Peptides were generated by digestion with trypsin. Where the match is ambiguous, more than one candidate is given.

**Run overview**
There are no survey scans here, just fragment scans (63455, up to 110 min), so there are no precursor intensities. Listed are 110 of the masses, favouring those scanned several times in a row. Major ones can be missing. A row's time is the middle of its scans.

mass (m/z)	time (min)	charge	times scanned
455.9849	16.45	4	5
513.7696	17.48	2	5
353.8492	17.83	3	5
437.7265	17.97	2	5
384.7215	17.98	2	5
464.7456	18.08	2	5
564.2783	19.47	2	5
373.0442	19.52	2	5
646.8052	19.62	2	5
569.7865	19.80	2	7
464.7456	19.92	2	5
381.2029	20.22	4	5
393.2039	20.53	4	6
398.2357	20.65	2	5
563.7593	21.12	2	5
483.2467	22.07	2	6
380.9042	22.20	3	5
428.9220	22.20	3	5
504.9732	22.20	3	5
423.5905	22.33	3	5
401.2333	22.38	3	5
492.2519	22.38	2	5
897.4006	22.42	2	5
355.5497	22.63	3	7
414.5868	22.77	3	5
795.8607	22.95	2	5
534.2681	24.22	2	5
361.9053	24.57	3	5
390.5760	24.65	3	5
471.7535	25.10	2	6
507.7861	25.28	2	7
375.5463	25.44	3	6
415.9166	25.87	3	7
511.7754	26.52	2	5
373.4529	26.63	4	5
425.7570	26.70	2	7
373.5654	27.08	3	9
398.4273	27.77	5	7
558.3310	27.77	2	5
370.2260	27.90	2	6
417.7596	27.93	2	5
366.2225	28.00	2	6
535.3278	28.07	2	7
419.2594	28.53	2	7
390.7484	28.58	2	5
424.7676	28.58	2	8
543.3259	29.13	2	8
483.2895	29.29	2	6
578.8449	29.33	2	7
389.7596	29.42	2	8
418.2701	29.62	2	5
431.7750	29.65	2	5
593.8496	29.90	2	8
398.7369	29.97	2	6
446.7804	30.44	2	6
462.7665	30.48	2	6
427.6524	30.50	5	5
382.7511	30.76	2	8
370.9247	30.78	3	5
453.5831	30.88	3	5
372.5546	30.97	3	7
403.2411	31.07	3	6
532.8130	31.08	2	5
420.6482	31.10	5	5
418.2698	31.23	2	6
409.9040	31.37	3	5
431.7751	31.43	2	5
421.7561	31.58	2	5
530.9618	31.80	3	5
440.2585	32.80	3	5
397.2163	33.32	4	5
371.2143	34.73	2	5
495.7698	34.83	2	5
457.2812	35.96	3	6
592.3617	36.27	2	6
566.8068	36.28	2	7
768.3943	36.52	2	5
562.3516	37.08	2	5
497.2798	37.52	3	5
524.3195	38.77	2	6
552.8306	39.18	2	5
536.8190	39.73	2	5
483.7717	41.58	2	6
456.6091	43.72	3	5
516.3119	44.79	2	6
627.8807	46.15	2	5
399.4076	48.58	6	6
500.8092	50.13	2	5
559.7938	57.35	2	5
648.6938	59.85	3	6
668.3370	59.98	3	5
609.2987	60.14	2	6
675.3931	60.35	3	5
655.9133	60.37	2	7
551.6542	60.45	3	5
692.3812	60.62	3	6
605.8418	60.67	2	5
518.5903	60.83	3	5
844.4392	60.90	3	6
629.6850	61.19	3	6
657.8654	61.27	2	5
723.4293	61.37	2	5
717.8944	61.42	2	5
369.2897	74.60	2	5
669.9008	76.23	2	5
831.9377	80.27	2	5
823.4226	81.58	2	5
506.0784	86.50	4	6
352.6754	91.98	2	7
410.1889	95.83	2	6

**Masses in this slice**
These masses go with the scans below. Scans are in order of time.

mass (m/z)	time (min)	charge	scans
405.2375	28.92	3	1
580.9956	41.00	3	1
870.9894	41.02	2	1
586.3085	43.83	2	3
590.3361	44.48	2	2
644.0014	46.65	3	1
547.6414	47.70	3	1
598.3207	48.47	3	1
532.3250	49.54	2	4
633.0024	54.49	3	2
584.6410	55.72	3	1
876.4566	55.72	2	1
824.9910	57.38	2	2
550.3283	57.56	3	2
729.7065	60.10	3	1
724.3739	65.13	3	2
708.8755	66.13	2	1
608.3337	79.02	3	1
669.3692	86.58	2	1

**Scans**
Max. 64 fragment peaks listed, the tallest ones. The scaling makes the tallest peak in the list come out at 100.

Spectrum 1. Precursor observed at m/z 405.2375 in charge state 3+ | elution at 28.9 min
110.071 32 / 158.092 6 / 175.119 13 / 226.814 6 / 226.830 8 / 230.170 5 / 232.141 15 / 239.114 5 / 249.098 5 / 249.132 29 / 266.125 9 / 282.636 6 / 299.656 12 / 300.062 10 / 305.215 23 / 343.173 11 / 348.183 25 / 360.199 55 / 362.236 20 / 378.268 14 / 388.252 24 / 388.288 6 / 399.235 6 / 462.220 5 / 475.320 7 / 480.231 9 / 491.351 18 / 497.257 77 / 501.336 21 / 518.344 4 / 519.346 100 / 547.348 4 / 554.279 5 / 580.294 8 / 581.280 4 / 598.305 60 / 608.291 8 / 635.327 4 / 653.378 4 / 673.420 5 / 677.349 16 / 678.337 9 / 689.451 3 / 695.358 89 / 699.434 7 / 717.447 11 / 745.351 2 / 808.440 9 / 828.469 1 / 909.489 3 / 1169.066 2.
Peptide call: (tmtpro)-TIPTHQGR (almost certain)
Fragment ions: {"y1 +R": 175.119, "y2 +G": 232.141, "y3 +Q": 360.199, "y4 +H": 497.257, "y4(2+)": 249.132, "y5 +T": 598.305, "y5(2+)": 299.656, "y6 +P": 695.358, "y6(2+)": 348.183, "y7 +I": 808.440, "b2 +(tmtpro)-TI": 519.346, "b4 +PT": 717.447, "y1-17": 158.092, "y3-17": 343.173, "y4-17": 480.231, "y5-18": 580.294, "y5-17": 581.280, "y6-18": 677.349, "y6-17": 678.337, "b2-18": 501.336, "b4-18": 699.434, "a1": 378.268, "a2": 491.351, "a4": 689.451, "parent-18(3+)": 399.235, "internal TH": 239.114, "internal HQ": 266.125, "immonium H": 110.071, "intact tag": 305.215}

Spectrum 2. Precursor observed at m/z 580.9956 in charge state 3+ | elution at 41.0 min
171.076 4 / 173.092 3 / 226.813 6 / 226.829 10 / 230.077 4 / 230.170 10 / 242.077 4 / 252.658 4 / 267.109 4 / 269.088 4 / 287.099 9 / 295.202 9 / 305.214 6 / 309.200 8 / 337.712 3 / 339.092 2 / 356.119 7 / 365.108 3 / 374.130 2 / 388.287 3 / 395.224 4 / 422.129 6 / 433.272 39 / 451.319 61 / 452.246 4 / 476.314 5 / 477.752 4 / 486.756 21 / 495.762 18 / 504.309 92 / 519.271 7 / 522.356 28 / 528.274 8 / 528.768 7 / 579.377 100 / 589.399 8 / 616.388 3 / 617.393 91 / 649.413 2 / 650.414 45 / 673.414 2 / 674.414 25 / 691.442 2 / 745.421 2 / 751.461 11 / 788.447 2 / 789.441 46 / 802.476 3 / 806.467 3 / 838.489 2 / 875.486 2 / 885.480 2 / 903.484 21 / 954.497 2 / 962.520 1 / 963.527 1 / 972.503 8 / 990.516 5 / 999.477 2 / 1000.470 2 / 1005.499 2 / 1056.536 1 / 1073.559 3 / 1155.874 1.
Peptide call: (tmtpro)-QAIGDNSTAGAK(tmtpro) (almost certain)
Fragment ions: {"y1 +K(tmtpro)": 451.319, "y2 +A": 522.356, "y3 +G": 579.377, "y4 +A": 650.414, "y5 +T": 751.461, "y6 +S": 838.489, "b1 +(tmtpro)-Q": 433.272, "b2 +A": 504.309, "b3 +I": 617.393, "b4 +G": 674.414, "b5 +D": 789.441, "b6 +N": 903.484, "b7 +S": 990.516, "b6-18": 885.480, "b7-18": 972.503, "b8-18": 1073.559, "a2": 476.314, "a3": 589.399, "a6": 875.486, "a7": 962.520, "internal TA": 173.092, "internal DN": 230.077, "internal GDN": 287.099, "internal GDNS": 374.130, "intact tag": 305.214, "a7+i": 963.527}

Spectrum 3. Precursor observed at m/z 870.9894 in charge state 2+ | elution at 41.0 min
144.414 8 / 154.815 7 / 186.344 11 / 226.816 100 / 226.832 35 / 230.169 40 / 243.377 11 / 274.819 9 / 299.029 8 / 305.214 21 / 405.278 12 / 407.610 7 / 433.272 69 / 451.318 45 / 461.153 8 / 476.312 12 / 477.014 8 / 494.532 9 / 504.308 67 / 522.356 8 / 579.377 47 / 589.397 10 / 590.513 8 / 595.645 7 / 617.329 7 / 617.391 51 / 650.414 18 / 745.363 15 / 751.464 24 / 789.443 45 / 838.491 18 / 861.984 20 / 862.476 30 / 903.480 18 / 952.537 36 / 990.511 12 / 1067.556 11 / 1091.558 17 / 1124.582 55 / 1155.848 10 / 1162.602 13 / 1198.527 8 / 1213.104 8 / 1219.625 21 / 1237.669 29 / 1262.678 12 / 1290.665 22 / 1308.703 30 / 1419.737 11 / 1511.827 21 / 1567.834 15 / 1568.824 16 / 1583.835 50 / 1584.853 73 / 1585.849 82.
The same neutral mass as scan 2, at another charge and at about the same time. Shared peaks include that scan's b6, b7, y1, y2, y3, y4, y5 and y6.
Peptide call: (tmtpro)-QAIGDNSTAGAK(tmtpro) (almost certain)
Fragment ions: {"y1 +K(tmtpro)": 451.318, "y2 +A": 522.356, "y3 +G": 579.377, "y4 +A": 650.414, "y5 +T": 751.464, "y6 +S": 838.491, "y7 +N": 952.537, "y8 +D": 1067.556, "y9 +G": 1124.582, "y10 +I": 1237.669, "y11 +A": 1308.703, "b1 +(tmtpro)-Q": 433.272, "b2 +A": 504.308, "b3 +I": 617.391, "b5 +GD": 789.443, "b6 +N": 903.480, "b7 +S": 990.511, "b8 +T": 1091.558, "b9 +A": 1162.602, "b10 +G": 1219.625, "b11 +A": 1290.665, "a1": 405.278, "a2": 476.312, "a3": 589.397, "parent-18(2+)": 861.984, "parent-17(2+)": 862.476, "intact tag": 305.214}

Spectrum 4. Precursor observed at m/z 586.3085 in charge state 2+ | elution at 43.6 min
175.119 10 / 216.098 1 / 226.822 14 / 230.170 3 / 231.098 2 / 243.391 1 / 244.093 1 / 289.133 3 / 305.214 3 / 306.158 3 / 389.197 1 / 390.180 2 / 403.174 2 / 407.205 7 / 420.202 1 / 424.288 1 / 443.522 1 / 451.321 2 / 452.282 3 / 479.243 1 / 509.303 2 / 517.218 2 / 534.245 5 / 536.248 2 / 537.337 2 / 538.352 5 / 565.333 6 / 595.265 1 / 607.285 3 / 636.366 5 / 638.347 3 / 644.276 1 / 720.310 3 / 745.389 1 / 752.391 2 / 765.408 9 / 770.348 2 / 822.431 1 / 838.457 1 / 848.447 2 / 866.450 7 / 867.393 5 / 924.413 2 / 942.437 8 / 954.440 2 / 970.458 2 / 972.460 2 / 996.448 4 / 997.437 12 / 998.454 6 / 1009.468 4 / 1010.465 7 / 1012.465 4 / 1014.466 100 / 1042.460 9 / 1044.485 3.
Peptide call: (tmtpro)-PYAETMR (almost certain)
Fragment ions: {"y1 +R": 175.119, "y2 +M": 306.158, "y3 +T": 407.205, "y4 +E": 536.248, "y5 +A": 607.285, "y6 +Y": 770.348, "b2 +(tmtpro)-PY": 565.333, "b3 +A": 636.366, "b4 +E": 765.408, "b5 +T": 866.450, "y2-17": 289.133, "y3-18": 389.197, "y3-17": 390.180, "b5-18": 848.447, "a2": 537.337, "a5": 838.457, "intact tag": 305.214}

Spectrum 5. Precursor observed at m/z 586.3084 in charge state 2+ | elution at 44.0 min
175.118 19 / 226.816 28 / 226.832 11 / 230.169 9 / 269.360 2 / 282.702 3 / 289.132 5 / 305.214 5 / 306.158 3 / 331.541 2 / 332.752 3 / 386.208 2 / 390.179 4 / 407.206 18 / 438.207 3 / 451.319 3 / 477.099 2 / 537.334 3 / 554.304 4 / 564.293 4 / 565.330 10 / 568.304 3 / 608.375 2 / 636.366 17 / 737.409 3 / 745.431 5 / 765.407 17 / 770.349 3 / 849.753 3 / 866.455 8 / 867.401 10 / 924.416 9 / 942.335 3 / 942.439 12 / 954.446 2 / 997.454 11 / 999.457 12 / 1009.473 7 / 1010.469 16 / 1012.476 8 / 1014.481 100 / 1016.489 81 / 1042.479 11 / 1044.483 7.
Same precursor as scan 4 and at about the same time. Recurring here: that scan's b2, b3, b4, b5, y1, y2, y3 and y6.
Peptide call: (tmtpro)-PYAETMR (almost certain)
Fragment ions: {"y1 +R": 175.118, "y2 +M": 306.158, "y3 +T": 407.206, "y6 +YAE": 770.349, "b2 +(tmtpro)-PY": 565.330, "b3 +A": 636.366, "b4 +E": 765.407, "b5 +T": 866.455, "y2-17": 289.132, "y3-17": 390.179, "a2": 537.334, "a3": 608.375, "a4": 737.409, "intact tag": 305.214}

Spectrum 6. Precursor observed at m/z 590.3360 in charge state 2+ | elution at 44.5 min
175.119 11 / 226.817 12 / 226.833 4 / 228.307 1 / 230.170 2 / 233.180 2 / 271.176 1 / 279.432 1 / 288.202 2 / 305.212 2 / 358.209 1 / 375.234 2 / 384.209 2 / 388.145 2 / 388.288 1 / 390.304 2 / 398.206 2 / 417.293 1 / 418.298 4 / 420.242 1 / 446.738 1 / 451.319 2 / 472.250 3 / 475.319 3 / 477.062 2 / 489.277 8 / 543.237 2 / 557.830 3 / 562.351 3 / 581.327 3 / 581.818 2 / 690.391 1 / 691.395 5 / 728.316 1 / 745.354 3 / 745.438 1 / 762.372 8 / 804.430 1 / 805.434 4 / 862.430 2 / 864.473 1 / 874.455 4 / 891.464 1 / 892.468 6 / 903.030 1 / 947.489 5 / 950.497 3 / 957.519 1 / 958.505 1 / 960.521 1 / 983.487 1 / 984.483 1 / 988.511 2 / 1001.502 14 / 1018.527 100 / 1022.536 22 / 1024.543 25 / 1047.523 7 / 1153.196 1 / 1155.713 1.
Peptide call: (tmtpro)-LGSENSLR (almost certain)
Fragment ions: {"y1 +R": 175.119, "y2 +L": 288.202, "y3 +S": 375.234, "y4 +N": 489.277, "y7 +GSE": 762.372, "b1 +(tmtpro)-L": 418.298, "b2 +G": 475.319, "b3 +S": 562.351, "b4 +E": 691.395, "b5 +N": 805.434, "b6 +S": 892.468, "y2-17": 271.176, "y3-17": 358.209, "y4-17": 472.250, "b6-18": 874.455, "a1": 390.304, "a6": 864.473, "parent-18(2+)": 581.327, "parent-17(2+)": 581.818, "internal GSEN": 388.145, "intact tag": 305.212}

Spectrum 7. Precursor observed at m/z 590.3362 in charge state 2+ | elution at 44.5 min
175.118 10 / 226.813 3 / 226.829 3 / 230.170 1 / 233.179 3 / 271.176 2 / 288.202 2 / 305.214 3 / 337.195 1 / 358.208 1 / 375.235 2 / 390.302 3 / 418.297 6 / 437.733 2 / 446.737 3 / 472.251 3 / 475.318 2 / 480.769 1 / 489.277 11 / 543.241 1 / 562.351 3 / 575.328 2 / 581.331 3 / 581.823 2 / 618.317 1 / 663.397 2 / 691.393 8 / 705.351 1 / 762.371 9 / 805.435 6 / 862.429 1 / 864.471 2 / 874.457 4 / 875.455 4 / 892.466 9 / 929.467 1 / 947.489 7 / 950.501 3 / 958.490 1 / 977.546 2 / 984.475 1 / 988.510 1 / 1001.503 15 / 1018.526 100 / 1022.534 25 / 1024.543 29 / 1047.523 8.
The same precursor as scan 6 and at about the same time. Recurring here: that scan's b4, b5, b6, y1, y2, y3, y4 and y7.
Peptide call: (tmtpro)-LGSENSLR (almost certain)
Fragment ions: {"y1 +R": 175.118, "y2 +L": 288.202, "y3 +S": 375.235, "y4 +N": 489.277, "y5 +E": 618.317, "y6 +S": 705.351, "y7 +G": 762.371, "b1 +(tmtpro)-L": 418.297, "b2 +G": 475.318, "b3 +S": 562.351, "b4 +E": 691.393, "b5 +N": 805.435, "b6 +S": 892.466, "y2-17": 271.176, "y3-17": 358.208, "y4-17": 472.251, "b6-18": 874.457, "a1": 390.302, "a4": 663.397, "a6": 864.471, "parent-18(2+)": 581.331, "parent-17(2+)": 581.823, "intact tag": 305.214, "b6-18+i": 875.455}

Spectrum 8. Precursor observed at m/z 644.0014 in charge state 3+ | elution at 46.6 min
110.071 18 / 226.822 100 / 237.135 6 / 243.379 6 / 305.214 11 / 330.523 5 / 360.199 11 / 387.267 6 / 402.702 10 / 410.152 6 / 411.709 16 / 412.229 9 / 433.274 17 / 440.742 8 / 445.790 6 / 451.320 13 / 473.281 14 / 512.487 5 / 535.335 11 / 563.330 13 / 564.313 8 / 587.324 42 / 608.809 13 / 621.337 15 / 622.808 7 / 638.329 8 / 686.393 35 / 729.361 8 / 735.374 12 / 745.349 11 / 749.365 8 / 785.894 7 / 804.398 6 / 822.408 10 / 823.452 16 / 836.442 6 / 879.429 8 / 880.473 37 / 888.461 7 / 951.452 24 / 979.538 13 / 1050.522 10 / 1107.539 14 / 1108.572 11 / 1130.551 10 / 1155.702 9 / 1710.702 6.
Peptide call: (tmtpro)-QMGNSEVGHVNLGAGR (almost certain)
Fragment ions: {"y4": 360.199, "y5 +L": 473.281, "y6 +N": 587.324, "y7 +V": 686.393, "y8 +H": 823.452, "y8(2+)": 412.229, "y9 +G": 880.473, "y9(2+)": 440.742, "y10 +V": 979.538, "y11 +E": 1108.572, "y15(2+)": 749.365, "b1 +(tmtpro)-Q": 433.274, "b2 +M": 564.313, "b3 +G": 621.337, "b4 +N": 735.374, "b5 +S": 822.408, "b6 +E": 951.452, "b7 +V": 1050.522, "b8 +G": 1107.539, "b9(2+) +H": 622.808, "b11(2+) +VN": 729.361, "b12(2+) +L": 785.894, "b5-18": 804.398, "parent-17(3+)": 638.329, "internal HV": 237.135, "immonium H": 110.071, "intact tag": 305.214}

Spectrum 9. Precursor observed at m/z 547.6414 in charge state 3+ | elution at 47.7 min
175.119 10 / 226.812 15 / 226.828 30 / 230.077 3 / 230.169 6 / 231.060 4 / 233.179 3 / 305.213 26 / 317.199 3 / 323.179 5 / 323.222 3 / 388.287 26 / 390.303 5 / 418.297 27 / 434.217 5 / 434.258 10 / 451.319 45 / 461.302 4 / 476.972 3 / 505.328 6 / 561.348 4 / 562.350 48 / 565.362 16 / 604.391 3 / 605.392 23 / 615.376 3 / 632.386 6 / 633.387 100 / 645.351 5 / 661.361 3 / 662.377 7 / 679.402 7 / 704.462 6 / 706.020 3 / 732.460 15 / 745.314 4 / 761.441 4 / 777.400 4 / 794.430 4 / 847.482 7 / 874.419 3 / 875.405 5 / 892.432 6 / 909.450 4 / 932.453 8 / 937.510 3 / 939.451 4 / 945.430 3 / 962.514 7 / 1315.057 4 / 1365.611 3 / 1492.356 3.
Peptide call: (tmtpro)-ISGAVDDNNK(tmtpro) (almost certain)
Fragment ions: {"y1 +K(tmtpro)": 451.319, "y2 +N": 565.362, "y3 +N": 679.402, "y4 +D": 794.430, "y5 +D": 909.450, "b1 +(tmtpro)-I": 418.297, "b2 +S": 505.328, "b3 +G": 562.350, "b4 +A": 633.387, "b5 +V": 732.460, "b6 +D": 847.482, "b7 +D": 962.514, "y3-17": 662.377, "y4-17": 777.400, "y5-17": 892.432, "b4-18": 615.376, "a1": 390.303, "a4": 605.392, "a5": 704.462, "internal DN": 230.077, "internal DD": 231.060, "intact tag": 305.213}

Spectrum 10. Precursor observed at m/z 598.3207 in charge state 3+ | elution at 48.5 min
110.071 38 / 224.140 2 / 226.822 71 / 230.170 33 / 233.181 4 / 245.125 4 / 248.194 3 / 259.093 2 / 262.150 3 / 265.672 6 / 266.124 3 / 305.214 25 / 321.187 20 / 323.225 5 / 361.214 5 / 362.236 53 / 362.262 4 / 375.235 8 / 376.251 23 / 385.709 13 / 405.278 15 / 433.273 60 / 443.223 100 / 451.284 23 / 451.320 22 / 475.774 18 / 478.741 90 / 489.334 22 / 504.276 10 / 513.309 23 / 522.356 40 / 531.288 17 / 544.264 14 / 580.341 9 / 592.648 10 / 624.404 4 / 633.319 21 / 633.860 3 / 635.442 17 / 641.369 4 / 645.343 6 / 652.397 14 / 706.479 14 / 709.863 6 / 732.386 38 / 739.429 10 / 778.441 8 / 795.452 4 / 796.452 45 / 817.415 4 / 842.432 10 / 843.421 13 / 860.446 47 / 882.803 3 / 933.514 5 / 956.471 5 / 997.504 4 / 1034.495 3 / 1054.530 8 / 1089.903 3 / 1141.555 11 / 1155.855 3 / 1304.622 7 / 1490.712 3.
Peptide call: (tmtpro)-ALYSGHQVEEISR (almost certain)
Fragment ions: {"y2 +SR": 262.150, "y3 +I": 375.235, "y4 +E": 504.276, "y5 +E": 633.319, "y6 +V": 732.386, "y7 +Q": 860.446, "y8 +H": 997.504, "y9 +G": 1054.530, "y10 +S": 1141.555, "y11 +Y": 1304.622, "b1 +(tmtpro)-A": 376.251, "b2 +L": 489.334, "b3 +Y": 652.397, "b4 +S": 739.429, "b5 +G": 796.452, "b6 +H": 933.514, "b7(2+) +Q": 531.288, "b9(2+) +VE": 645.343, "b10(2+) +E": 709.863, "y2-17": 245.125, "y7-18": 842.432, "y7-17": 843.421, "b5-18": 778.441, "a3": 624.404, "parent-17(3+)": 592.648, "immonium H": 110.071, "intact tag": 305.214}

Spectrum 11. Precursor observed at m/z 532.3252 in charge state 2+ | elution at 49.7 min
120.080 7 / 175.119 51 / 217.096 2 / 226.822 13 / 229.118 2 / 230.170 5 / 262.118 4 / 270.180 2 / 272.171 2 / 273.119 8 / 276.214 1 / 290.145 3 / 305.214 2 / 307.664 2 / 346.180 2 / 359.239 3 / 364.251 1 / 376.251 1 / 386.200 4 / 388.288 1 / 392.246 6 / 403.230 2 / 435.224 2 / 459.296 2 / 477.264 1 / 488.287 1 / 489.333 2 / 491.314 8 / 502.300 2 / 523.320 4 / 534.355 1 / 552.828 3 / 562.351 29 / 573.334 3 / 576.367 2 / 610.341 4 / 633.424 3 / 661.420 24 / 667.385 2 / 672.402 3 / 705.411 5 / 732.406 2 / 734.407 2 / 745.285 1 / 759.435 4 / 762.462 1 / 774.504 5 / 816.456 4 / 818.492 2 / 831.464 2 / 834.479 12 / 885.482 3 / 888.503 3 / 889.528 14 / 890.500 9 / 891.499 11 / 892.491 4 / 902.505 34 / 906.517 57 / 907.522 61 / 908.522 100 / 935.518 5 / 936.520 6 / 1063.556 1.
Peptide call: (tmtpro)-SVAVLDR (almost certain)
Fragment ions: {"y1 +R": 175.119, "y2 +D": 290.145, "y3 +L": 403.230, "y4 +V": 502.300, "y5 +A": 573.334, "y6 +V": 672.402, "b1 +(tmtpro)-S": 392.246, "b2 +V": 491.314, "b3 +A": 562.351, "b4 +V": 661.420, "b5 +L": 774.504, "b6 +D": 889.528, "y2-17": 273.119, "y3-17": 386.200, "a1": 364.251, "a3": 534.355, "a4": 633.424, "parent-18(2+)": 523.320, "internal VAV": 270.180, "intact tag": 305.214}

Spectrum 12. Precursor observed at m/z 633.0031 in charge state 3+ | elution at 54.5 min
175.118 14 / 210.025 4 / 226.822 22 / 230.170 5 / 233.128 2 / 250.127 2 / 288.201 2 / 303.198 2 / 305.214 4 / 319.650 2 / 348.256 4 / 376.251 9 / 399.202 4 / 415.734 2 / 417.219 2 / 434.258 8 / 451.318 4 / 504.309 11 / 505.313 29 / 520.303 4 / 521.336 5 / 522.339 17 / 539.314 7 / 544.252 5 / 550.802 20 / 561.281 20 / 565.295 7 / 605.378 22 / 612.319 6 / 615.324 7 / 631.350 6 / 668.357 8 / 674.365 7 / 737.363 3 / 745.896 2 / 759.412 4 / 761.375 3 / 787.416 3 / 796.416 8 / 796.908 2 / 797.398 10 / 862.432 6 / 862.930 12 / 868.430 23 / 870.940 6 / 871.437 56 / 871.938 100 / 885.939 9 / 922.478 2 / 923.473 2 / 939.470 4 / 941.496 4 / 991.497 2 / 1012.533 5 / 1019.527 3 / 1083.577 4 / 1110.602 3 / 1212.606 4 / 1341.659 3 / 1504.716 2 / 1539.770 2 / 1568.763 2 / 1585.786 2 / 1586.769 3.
Peptide call: (tmtpro)-AYEEAAQRLPGTMR (almost certain)
Fragment ions: {"y1 +R": 175.118, "y5": 561.281, "y6 +L": 674.365, "y7(2+) +R": 415.734, "y10(2+) +AAQ": 550.802, "y11(2+) +E": 615.324, "y13(2+) +YE": 761.375, "b1 +(tmtpro)-A": 376.251, "b2 +Y": 539.314, "b3 +E": 668.357, "b4 +E": 797.398, "b5 +A": 868.430, "b6 +A": 939.470, "b8(2+) +QR": 612.319, "b11(2+) +LPG": 745.896, "b12(2+) +T": 796.416, "y5-17": 544.252, "y8-17": 941.496, "y9-17": 1012.533, "y10-17": 1083.577, "y11-17": 1212.606, "y12-17": 1341.659, "y13-17": 1504.716, "b12-18(2+)": 787.416, "a1": 348.256, "intact tag": 305.214}

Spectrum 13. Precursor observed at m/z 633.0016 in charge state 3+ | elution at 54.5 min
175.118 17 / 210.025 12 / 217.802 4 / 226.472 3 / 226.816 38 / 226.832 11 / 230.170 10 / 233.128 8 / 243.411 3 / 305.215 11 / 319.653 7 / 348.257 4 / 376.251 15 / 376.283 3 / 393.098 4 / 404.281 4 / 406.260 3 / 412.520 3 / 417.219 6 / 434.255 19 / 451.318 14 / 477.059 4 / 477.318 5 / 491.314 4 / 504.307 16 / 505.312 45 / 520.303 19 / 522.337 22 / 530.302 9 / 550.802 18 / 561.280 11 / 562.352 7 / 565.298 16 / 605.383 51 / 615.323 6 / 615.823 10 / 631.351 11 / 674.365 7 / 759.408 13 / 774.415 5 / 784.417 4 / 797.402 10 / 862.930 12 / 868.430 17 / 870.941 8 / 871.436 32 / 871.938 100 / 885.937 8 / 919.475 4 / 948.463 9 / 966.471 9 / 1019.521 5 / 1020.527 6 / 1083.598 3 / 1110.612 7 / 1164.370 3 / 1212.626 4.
Same precursor as scan 12 and at about the same time. The peaks in common include that scan's b1, b4, b5, y1, y5, y6, y10(2+) and y11(2+).
Peptide call: (tmtpro)-AYEEAAQRLPGTMR (almost certain)
Fragment ions: {"y1 +R": 175.118, "y5": 561.280, "y6 +L": 674.365, "y10(2+)": 550.802, "y11(2+) +E": 615.323, "b1 +(tmtpro)-A": 376.251, "b4 +YEE": 797.402, "b5 +A": 868.430, "a1": 348.257, "intact tag": 305.215}

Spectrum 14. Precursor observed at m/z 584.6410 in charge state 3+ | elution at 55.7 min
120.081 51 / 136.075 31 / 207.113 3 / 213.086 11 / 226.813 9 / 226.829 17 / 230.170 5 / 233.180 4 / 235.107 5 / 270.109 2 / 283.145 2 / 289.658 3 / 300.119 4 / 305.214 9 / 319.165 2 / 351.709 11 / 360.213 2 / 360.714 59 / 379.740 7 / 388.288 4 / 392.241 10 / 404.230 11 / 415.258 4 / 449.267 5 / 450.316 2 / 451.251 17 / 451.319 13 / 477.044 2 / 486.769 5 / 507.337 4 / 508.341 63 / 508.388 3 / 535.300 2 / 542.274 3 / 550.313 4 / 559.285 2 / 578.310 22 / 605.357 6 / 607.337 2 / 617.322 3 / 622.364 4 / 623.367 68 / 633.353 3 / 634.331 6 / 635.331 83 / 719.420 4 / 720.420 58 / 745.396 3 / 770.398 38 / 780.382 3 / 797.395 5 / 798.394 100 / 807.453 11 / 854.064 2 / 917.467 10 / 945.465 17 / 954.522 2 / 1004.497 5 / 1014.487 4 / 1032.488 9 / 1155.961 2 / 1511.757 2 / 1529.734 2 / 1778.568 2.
Peptide call: (tmtpro)-SGEGYFSPDGK(tmtpro) (almost certain)
Fragment ions: {"y1 +K(tmtpro)": 451.319, "y2 +G": 508.341, "y3 +D": 623.367, "y4 +P": 720.420, "y4(2+)": 360.714, "y5 +S": 807.453, "y5(2+)": 404.230, "y6 +F": 954.522, "b2 +(tmtpro)-SG": 449.267, "b3 +E": 578.310, "b4 +G": 635.331, "b5 +Y": 798.394, "b6 +F": 945.465, "b7 +S": 1032.488, "y3-18": 605.357, "y4-18(2+)": 351.709, "b4-18": 617.322, "b5-18": 780.382, "b7-18": 1014.487, "a3": 550.313, "a4": 607.337, "a5": 770.398, "a6": 917.467, "a7": 1004.497, "internal FS-28": 207.113, "internal PD": 213.086, "internal FS": 235.107, "internal PDG": 270.109, "internal SPD": 300.119, "immonium F": 120.081, "immonium Y": 136.075, "intact tag": 305.214}

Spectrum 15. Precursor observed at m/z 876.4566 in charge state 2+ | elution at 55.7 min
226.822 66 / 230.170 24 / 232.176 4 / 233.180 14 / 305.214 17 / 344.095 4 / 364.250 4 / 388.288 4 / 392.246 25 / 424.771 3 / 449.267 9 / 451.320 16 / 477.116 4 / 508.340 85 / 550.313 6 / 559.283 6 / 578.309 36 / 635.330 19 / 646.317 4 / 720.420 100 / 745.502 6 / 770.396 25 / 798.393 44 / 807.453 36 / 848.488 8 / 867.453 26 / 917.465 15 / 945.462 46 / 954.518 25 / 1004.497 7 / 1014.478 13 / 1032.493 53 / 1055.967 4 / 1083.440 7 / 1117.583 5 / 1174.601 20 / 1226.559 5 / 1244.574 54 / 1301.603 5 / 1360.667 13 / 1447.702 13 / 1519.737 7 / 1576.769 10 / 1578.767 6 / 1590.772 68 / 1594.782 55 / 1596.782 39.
The same neutral mass as scan 14, in a different charge state and at about the same time. Recurring here: that scan's b5, b6, b7, y1, y2, y4, y5 and y6.
Peptide call: (tmtpro)-SGEGYFSPDGK(tmtpro) (almost certain)
Fragment ions: {"y1 +K(tmtpro)": 451.320, "y2 +G": 508.340, "y4 +PD": 720.420, "y5 +S": 807.453, "y6 +F": 954.518, "y7 +Y": 1117.583, "y8 +G": 1174.601, "y10 +GE": 1360.667, "b1 +(tmtpro)-S": 392.246, "b2 +G": 449.267, "b3 +E": 578.309, "b4 +G": 635.330, "b5 +Y": 798.393, "b6 +F": 945.462, "b7 +S": 1032.493, "b9 +PD": 1244.574, "b10 +G": 1301.603, "b7-18": 1014.478, "b9-18": 1226.559, "a1": 364.250, "a3": 550.313, "a5": 770.396, "a6": 917.465, "a7": 1004.497, "parent-18(2+)": 867.453, "intact tag": 305.214}

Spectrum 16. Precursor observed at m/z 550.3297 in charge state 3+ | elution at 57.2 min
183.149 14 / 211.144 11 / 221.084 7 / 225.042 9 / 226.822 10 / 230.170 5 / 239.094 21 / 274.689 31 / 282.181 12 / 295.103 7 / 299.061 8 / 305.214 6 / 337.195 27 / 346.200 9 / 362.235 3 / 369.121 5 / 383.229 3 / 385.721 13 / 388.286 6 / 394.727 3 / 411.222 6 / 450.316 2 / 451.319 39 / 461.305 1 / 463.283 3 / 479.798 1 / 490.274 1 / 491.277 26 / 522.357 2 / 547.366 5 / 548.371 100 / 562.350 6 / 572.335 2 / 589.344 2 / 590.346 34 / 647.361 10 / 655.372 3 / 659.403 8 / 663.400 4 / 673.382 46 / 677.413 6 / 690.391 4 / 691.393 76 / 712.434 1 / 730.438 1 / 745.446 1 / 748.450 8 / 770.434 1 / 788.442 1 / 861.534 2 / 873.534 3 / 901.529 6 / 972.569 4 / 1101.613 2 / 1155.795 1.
Peptide call: (tmtpro)-GEVTPLAEPK(tmtpro) (almost certain)
Fragment ions: {"y1 +K(tmtpro)": 451.319, "y2 +P": 548.371, "y2(2+)": 274.689, "y3 +E": 677.413, "y4 +A": 748.450, "y5 +L": 861.534, "y6(2+) +P": 479.798, "b1 +(tmtpro)-G": 362.235, "b2 +E": 491.277, "b3 +V": 590.346, "b4 +T": 691.393, "b5 +P": 788.442, "b6 +L": 901.529, "b7 +A": 972.569, "b8 +E": 1101.613, "y3-18": 659.403, "y4-18": 730.438, "b3-18": 572.335, "b4-18": 673.382, "b5-18": 770.434, "a2": 463.283, "a3": 562.350, "a4": 663.400, "a6": 873.534, "internal PL-28": 183.149, "internal PL": 211.144, "internal PLA": 282.181, "internal TPLA": 383.229, "internal PLAE": 411.222, "intact tag": 305.214}

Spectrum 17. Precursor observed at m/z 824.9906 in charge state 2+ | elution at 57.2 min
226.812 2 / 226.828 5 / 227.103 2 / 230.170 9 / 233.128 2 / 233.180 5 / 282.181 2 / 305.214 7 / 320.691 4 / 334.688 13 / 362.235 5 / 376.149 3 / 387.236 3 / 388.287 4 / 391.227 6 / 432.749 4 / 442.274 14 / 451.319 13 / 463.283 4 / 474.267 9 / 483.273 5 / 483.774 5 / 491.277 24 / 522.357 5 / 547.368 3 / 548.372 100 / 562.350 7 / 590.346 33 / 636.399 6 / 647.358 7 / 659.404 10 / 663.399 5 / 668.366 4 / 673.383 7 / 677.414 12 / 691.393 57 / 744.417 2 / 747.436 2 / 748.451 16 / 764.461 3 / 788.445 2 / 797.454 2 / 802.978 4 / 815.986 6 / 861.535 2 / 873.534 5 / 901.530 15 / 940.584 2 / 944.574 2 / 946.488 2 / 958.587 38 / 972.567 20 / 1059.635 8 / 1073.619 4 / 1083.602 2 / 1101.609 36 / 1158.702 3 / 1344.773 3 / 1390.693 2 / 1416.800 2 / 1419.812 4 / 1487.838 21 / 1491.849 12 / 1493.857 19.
Same neutral mass as scan 16, at another charge and at about the same time. Shared peaks include scan 16's b6, b7, b8, y1, y2, y3, y4 and y5.
Peptide call: (tmtpro)-GEVTPLAEPK(tmtpro) (almost certain)
Fragment ions: {"y1 +K(tmtpro)": 451.319, "y2 +P": 548.372, "y3 +E": 677.414, "y4 +A": 748.451, "y5 +L": 861.535, "y6 +P": 958.587, "y7 +T": 1059.635, "y8 +V": 1158.702, "b1 +(tmtpro)-G": 362.235, "b2 +E": 491.277, "b3 +V": 590.346, "b4 +T": 691.393, "b5 +P": 788.445, "b6 +L": 901.530, "b7 +A": 972.567, "b8 +E": 1101.609, "y3-18": 659.404, "y6-18": 940.584, "b4-18": 673.383, "b8-18": 1083.602, "a2": 463.283, "a3": 562.350, "a4": 663.399, "a6": 873.534, "a7": 944.574, "a8": 1073.619, "parent-18(2+)": 815.986, "internal EP": 227.103, "internal PLA": 282.181, "intact tag": 305.214}

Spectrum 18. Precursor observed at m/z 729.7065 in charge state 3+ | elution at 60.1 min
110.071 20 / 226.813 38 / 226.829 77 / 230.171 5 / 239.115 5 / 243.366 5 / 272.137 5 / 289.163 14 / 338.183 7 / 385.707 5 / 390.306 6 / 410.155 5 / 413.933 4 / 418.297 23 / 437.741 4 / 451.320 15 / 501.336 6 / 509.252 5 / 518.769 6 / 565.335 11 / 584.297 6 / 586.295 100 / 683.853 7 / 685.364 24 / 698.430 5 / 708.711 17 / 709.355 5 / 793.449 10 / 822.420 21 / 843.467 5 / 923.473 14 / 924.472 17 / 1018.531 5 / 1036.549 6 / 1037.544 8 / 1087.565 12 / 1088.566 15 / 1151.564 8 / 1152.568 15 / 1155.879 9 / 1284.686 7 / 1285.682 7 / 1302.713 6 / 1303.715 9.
Peptide call: (tmtpro)-IM(ox)LDNEDITHVPAENR (almost certain)
Fragment ions: {"y2 +NR": 289.163, "y5 +PAE": 586.295, "y6 +V": 685.364, "y7 +H": 822.420, "y8 +T": 923.473, "b1 +(tmtpro)-I": 418.297, "b2 +M(ox)": 565.335, "b4 +LD": 793.449, "b6 +NE": 1036.549, "b7 +D": 1151.564, "y2-17": 272.137, "b2-64": 501.336, "b6-18": 1018.531, "b7-64": 1087.565, "a1": 390.306, "internal TH": 239.115, "internal THV": 338.183, "immonium H": 110.071, "b7-64+i": 1088.566}

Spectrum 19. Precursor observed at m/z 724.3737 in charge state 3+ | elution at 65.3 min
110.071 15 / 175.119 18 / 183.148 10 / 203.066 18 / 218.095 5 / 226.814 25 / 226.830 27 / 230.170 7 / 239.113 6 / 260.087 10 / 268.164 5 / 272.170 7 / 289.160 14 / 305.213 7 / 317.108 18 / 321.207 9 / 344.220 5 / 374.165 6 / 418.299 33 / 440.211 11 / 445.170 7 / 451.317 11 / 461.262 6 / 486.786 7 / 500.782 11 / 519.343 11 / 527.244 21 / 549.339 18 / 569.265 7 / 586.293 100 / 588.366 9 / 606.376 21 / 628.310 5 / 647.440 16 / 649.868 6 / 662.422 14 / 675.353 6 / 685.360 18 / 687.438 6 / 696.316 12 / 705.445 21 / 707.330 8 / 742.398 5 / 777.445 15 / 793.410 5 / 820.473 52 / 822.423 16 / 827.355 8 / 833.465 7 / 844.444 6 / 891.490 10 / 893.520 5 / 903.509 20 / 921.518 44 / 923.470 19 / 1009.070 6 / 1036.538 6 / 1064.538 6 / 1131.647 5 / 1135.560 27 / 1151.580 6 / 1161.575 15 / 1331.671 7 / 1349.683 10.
Relative to scan 18, this peptide measures about 16.00 Da lighter. Shared peaks include scan 18's b1, y2, y5, y6, y7 and y8. Moved by the same mass: scan 18's b2 to 549.339, b4 to 777.445, b7 to 1135.560.
Peptide call: (tmtpro)-IMLDNEDITHVPAENR (almost certain)
Fragment ions: {"y1 +R": 175.119, "y2 +N": 289.160, "y5 +PAE": 586.293, "y6 +V": 685.360, "y7 +H": 822.423, "y8 +T": 923.470, "y9 +I": 1036.538, "y10 +D": 1151.580, "b1 +(tmtpro)-I": 418.299, "b2 +M": 549.339, "b3 +L": 662.422, "b4 +D": 777.445, "b5 +N": 891.490, "b7 +ED": 1135.560, "b9 +IT": 1349.683, "b11(2+) +HV": 793.410, "y5-17": 569.265, "b9-18": 1331.671, "internal TH": 239.113, "internal VPA": 268.164, "immonium H": 110.071, "intact tag": 305.213}
Another precursor seems to contribute: (tmtpro)-DM(ox)EMLAPGYTQTLEPR/3 at m/z 724.69, with y2 272.170, b3 696.316, b4 827.355, y7 844.444, y9 1064.538

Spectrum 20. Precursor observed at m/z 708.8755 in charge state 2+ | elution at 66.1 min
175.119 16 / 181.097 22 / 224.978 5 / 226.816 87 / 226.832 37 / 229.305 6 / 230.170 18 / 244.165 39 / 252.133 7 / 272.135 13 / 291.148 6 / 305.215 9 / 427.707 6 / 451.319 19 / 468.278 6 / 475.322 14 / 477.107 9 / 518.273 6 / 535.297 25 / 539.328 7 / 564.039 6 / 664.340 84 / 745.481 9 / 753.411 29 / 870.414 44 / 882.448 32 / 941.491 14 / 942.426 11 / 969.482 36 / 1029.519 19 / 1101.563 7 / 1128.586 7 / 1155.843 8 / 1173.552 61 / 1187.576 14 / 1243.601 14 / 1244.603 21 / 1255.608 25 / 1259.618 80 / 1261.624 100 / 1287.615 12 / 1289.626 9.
Peptide call: (tmtpro)-GIYDQ(deam)FVNR (almost certain)
Fragment ions: {"y1 +R": 175.119, "y4 +FVN": 535.297, "y5 +Q(deam)": 664.340, "y7 +YD": 942.426, "b2 +(tmtpro)-GI": 475.322, "b4 +YD": 753.411, "b5 +Q(deam)": 882.448, "b6 +F": 1029.519, "b7 +V": 1128.586, "y2-17": 272.135, "y4-17": 518.273, "intact tag": 305.215}

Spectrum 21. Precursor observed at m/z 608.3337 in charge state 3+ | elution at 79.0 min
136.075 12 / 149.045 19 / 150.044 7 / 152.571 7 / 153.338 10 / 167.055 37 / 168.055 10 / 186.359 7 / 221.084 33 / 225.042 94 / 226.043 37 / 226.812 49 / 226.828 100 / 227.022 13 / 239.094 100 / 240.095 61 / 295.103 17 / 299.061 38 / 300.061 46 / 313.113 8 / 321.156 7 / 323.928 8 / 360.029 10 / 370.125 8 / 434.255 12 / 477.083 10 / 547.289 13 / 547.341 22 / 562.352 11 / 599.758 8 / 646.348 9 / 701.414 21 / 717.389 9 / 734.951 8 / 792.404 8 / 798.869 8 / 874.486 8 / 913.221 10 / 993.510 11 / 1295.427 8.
Peptide call: (tmtpro)-EIPGYELAVGDLSR (highly likely)
Fragment ions: {"y5": 547.289, "y6 +V": 646.348, "y7 +A": 717.389, "b1 +(tmtpro)-E": 434.255, "b2 +I": 547.341, "b4 +PG": 701.414, "b6 +YE": 993.510, "immonium Y": 136.075}

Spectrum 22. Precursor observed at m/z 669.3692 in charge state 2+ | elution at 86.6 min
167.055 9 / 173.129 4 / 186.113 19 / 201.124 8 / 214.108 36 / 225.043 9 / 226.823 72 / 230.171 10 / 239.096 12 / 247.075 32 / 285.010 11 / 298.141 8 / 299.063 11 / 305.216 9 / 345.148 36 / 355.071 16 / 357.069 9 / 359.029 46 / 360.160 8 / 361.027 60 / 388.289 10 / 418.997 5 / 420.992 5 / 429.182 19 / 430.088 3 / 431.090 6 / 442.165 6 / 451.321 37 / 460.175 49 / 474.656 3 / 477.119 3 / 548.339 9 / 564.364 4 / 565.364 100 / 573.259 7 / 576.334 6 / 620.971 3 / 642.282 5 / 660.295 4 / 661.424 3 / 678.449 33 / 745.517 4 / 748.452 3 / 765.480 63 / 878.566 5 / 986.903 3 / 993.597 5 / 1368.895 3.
Peptide call: (ac)-M(ox)RWQLNK(tmtpro) (about even)
Fragment ions: {"y1 +K(tmtpro)": 451.321, "y2 +N": 565.364, "y3 +L": 678.449, "b4": 660.295, "y2-17": 548.339, "y3-17": 661.424, "b4-18": 642.282, "intact tag": 305.216}

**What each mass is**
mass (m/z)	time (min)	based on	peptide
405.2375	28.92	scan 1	(tmtpro)-TIPTHQGR
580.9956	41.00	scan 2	(tmtpro)-QAIGDNSTAGAK(tmtpro)
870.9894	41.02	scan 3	(tmtpro)-QAIGDNSTAGAK(tmtpro)
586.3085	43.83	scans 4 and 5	(tmtpro)-PYAETMR
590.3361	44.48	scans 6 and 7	(tmtpro)-LGSENSLR
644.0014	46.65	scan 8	(tmtpro)-QMGNSEVGHVNLGAGR
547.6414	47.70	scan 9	(tmtpro)-ISGAVDDNNK(tmtpro)
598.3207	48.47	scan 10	(tmtpro)-ALYSGHQVEEISR
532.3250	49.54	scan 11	(tmtpro)-SVAVLDR
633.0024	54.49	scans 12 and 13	(tmtpro)-AYEEAAQRLPGTMR
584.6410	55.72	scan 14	(tmtpro)-SGEGYFSPDGK(tmtpro)
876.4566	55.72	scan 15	(tmtpro)-SGEGYFSPDGK(tmtpro)
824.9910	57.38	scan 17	(tmtpro)-GEVTPLAEPK(tmtpro)
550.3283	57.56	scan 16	(tmtpro)-GEVTPLAEPK(tmtpro)
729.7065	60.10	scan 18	(tmtpro)-IM(ox)LDNEDITHVPAENR
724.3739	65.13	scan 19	(tmtpro)-IMLDNEDITHVPAENR
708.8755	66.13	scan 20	(tmtpro)-GIYDQ(deam)FVNR
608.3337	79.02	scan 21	(tmtpro)-EIPGYELAVGDLSR
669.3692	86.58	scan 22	(ac)-M(ox)RWQLNK(tmtpro) (only a guess)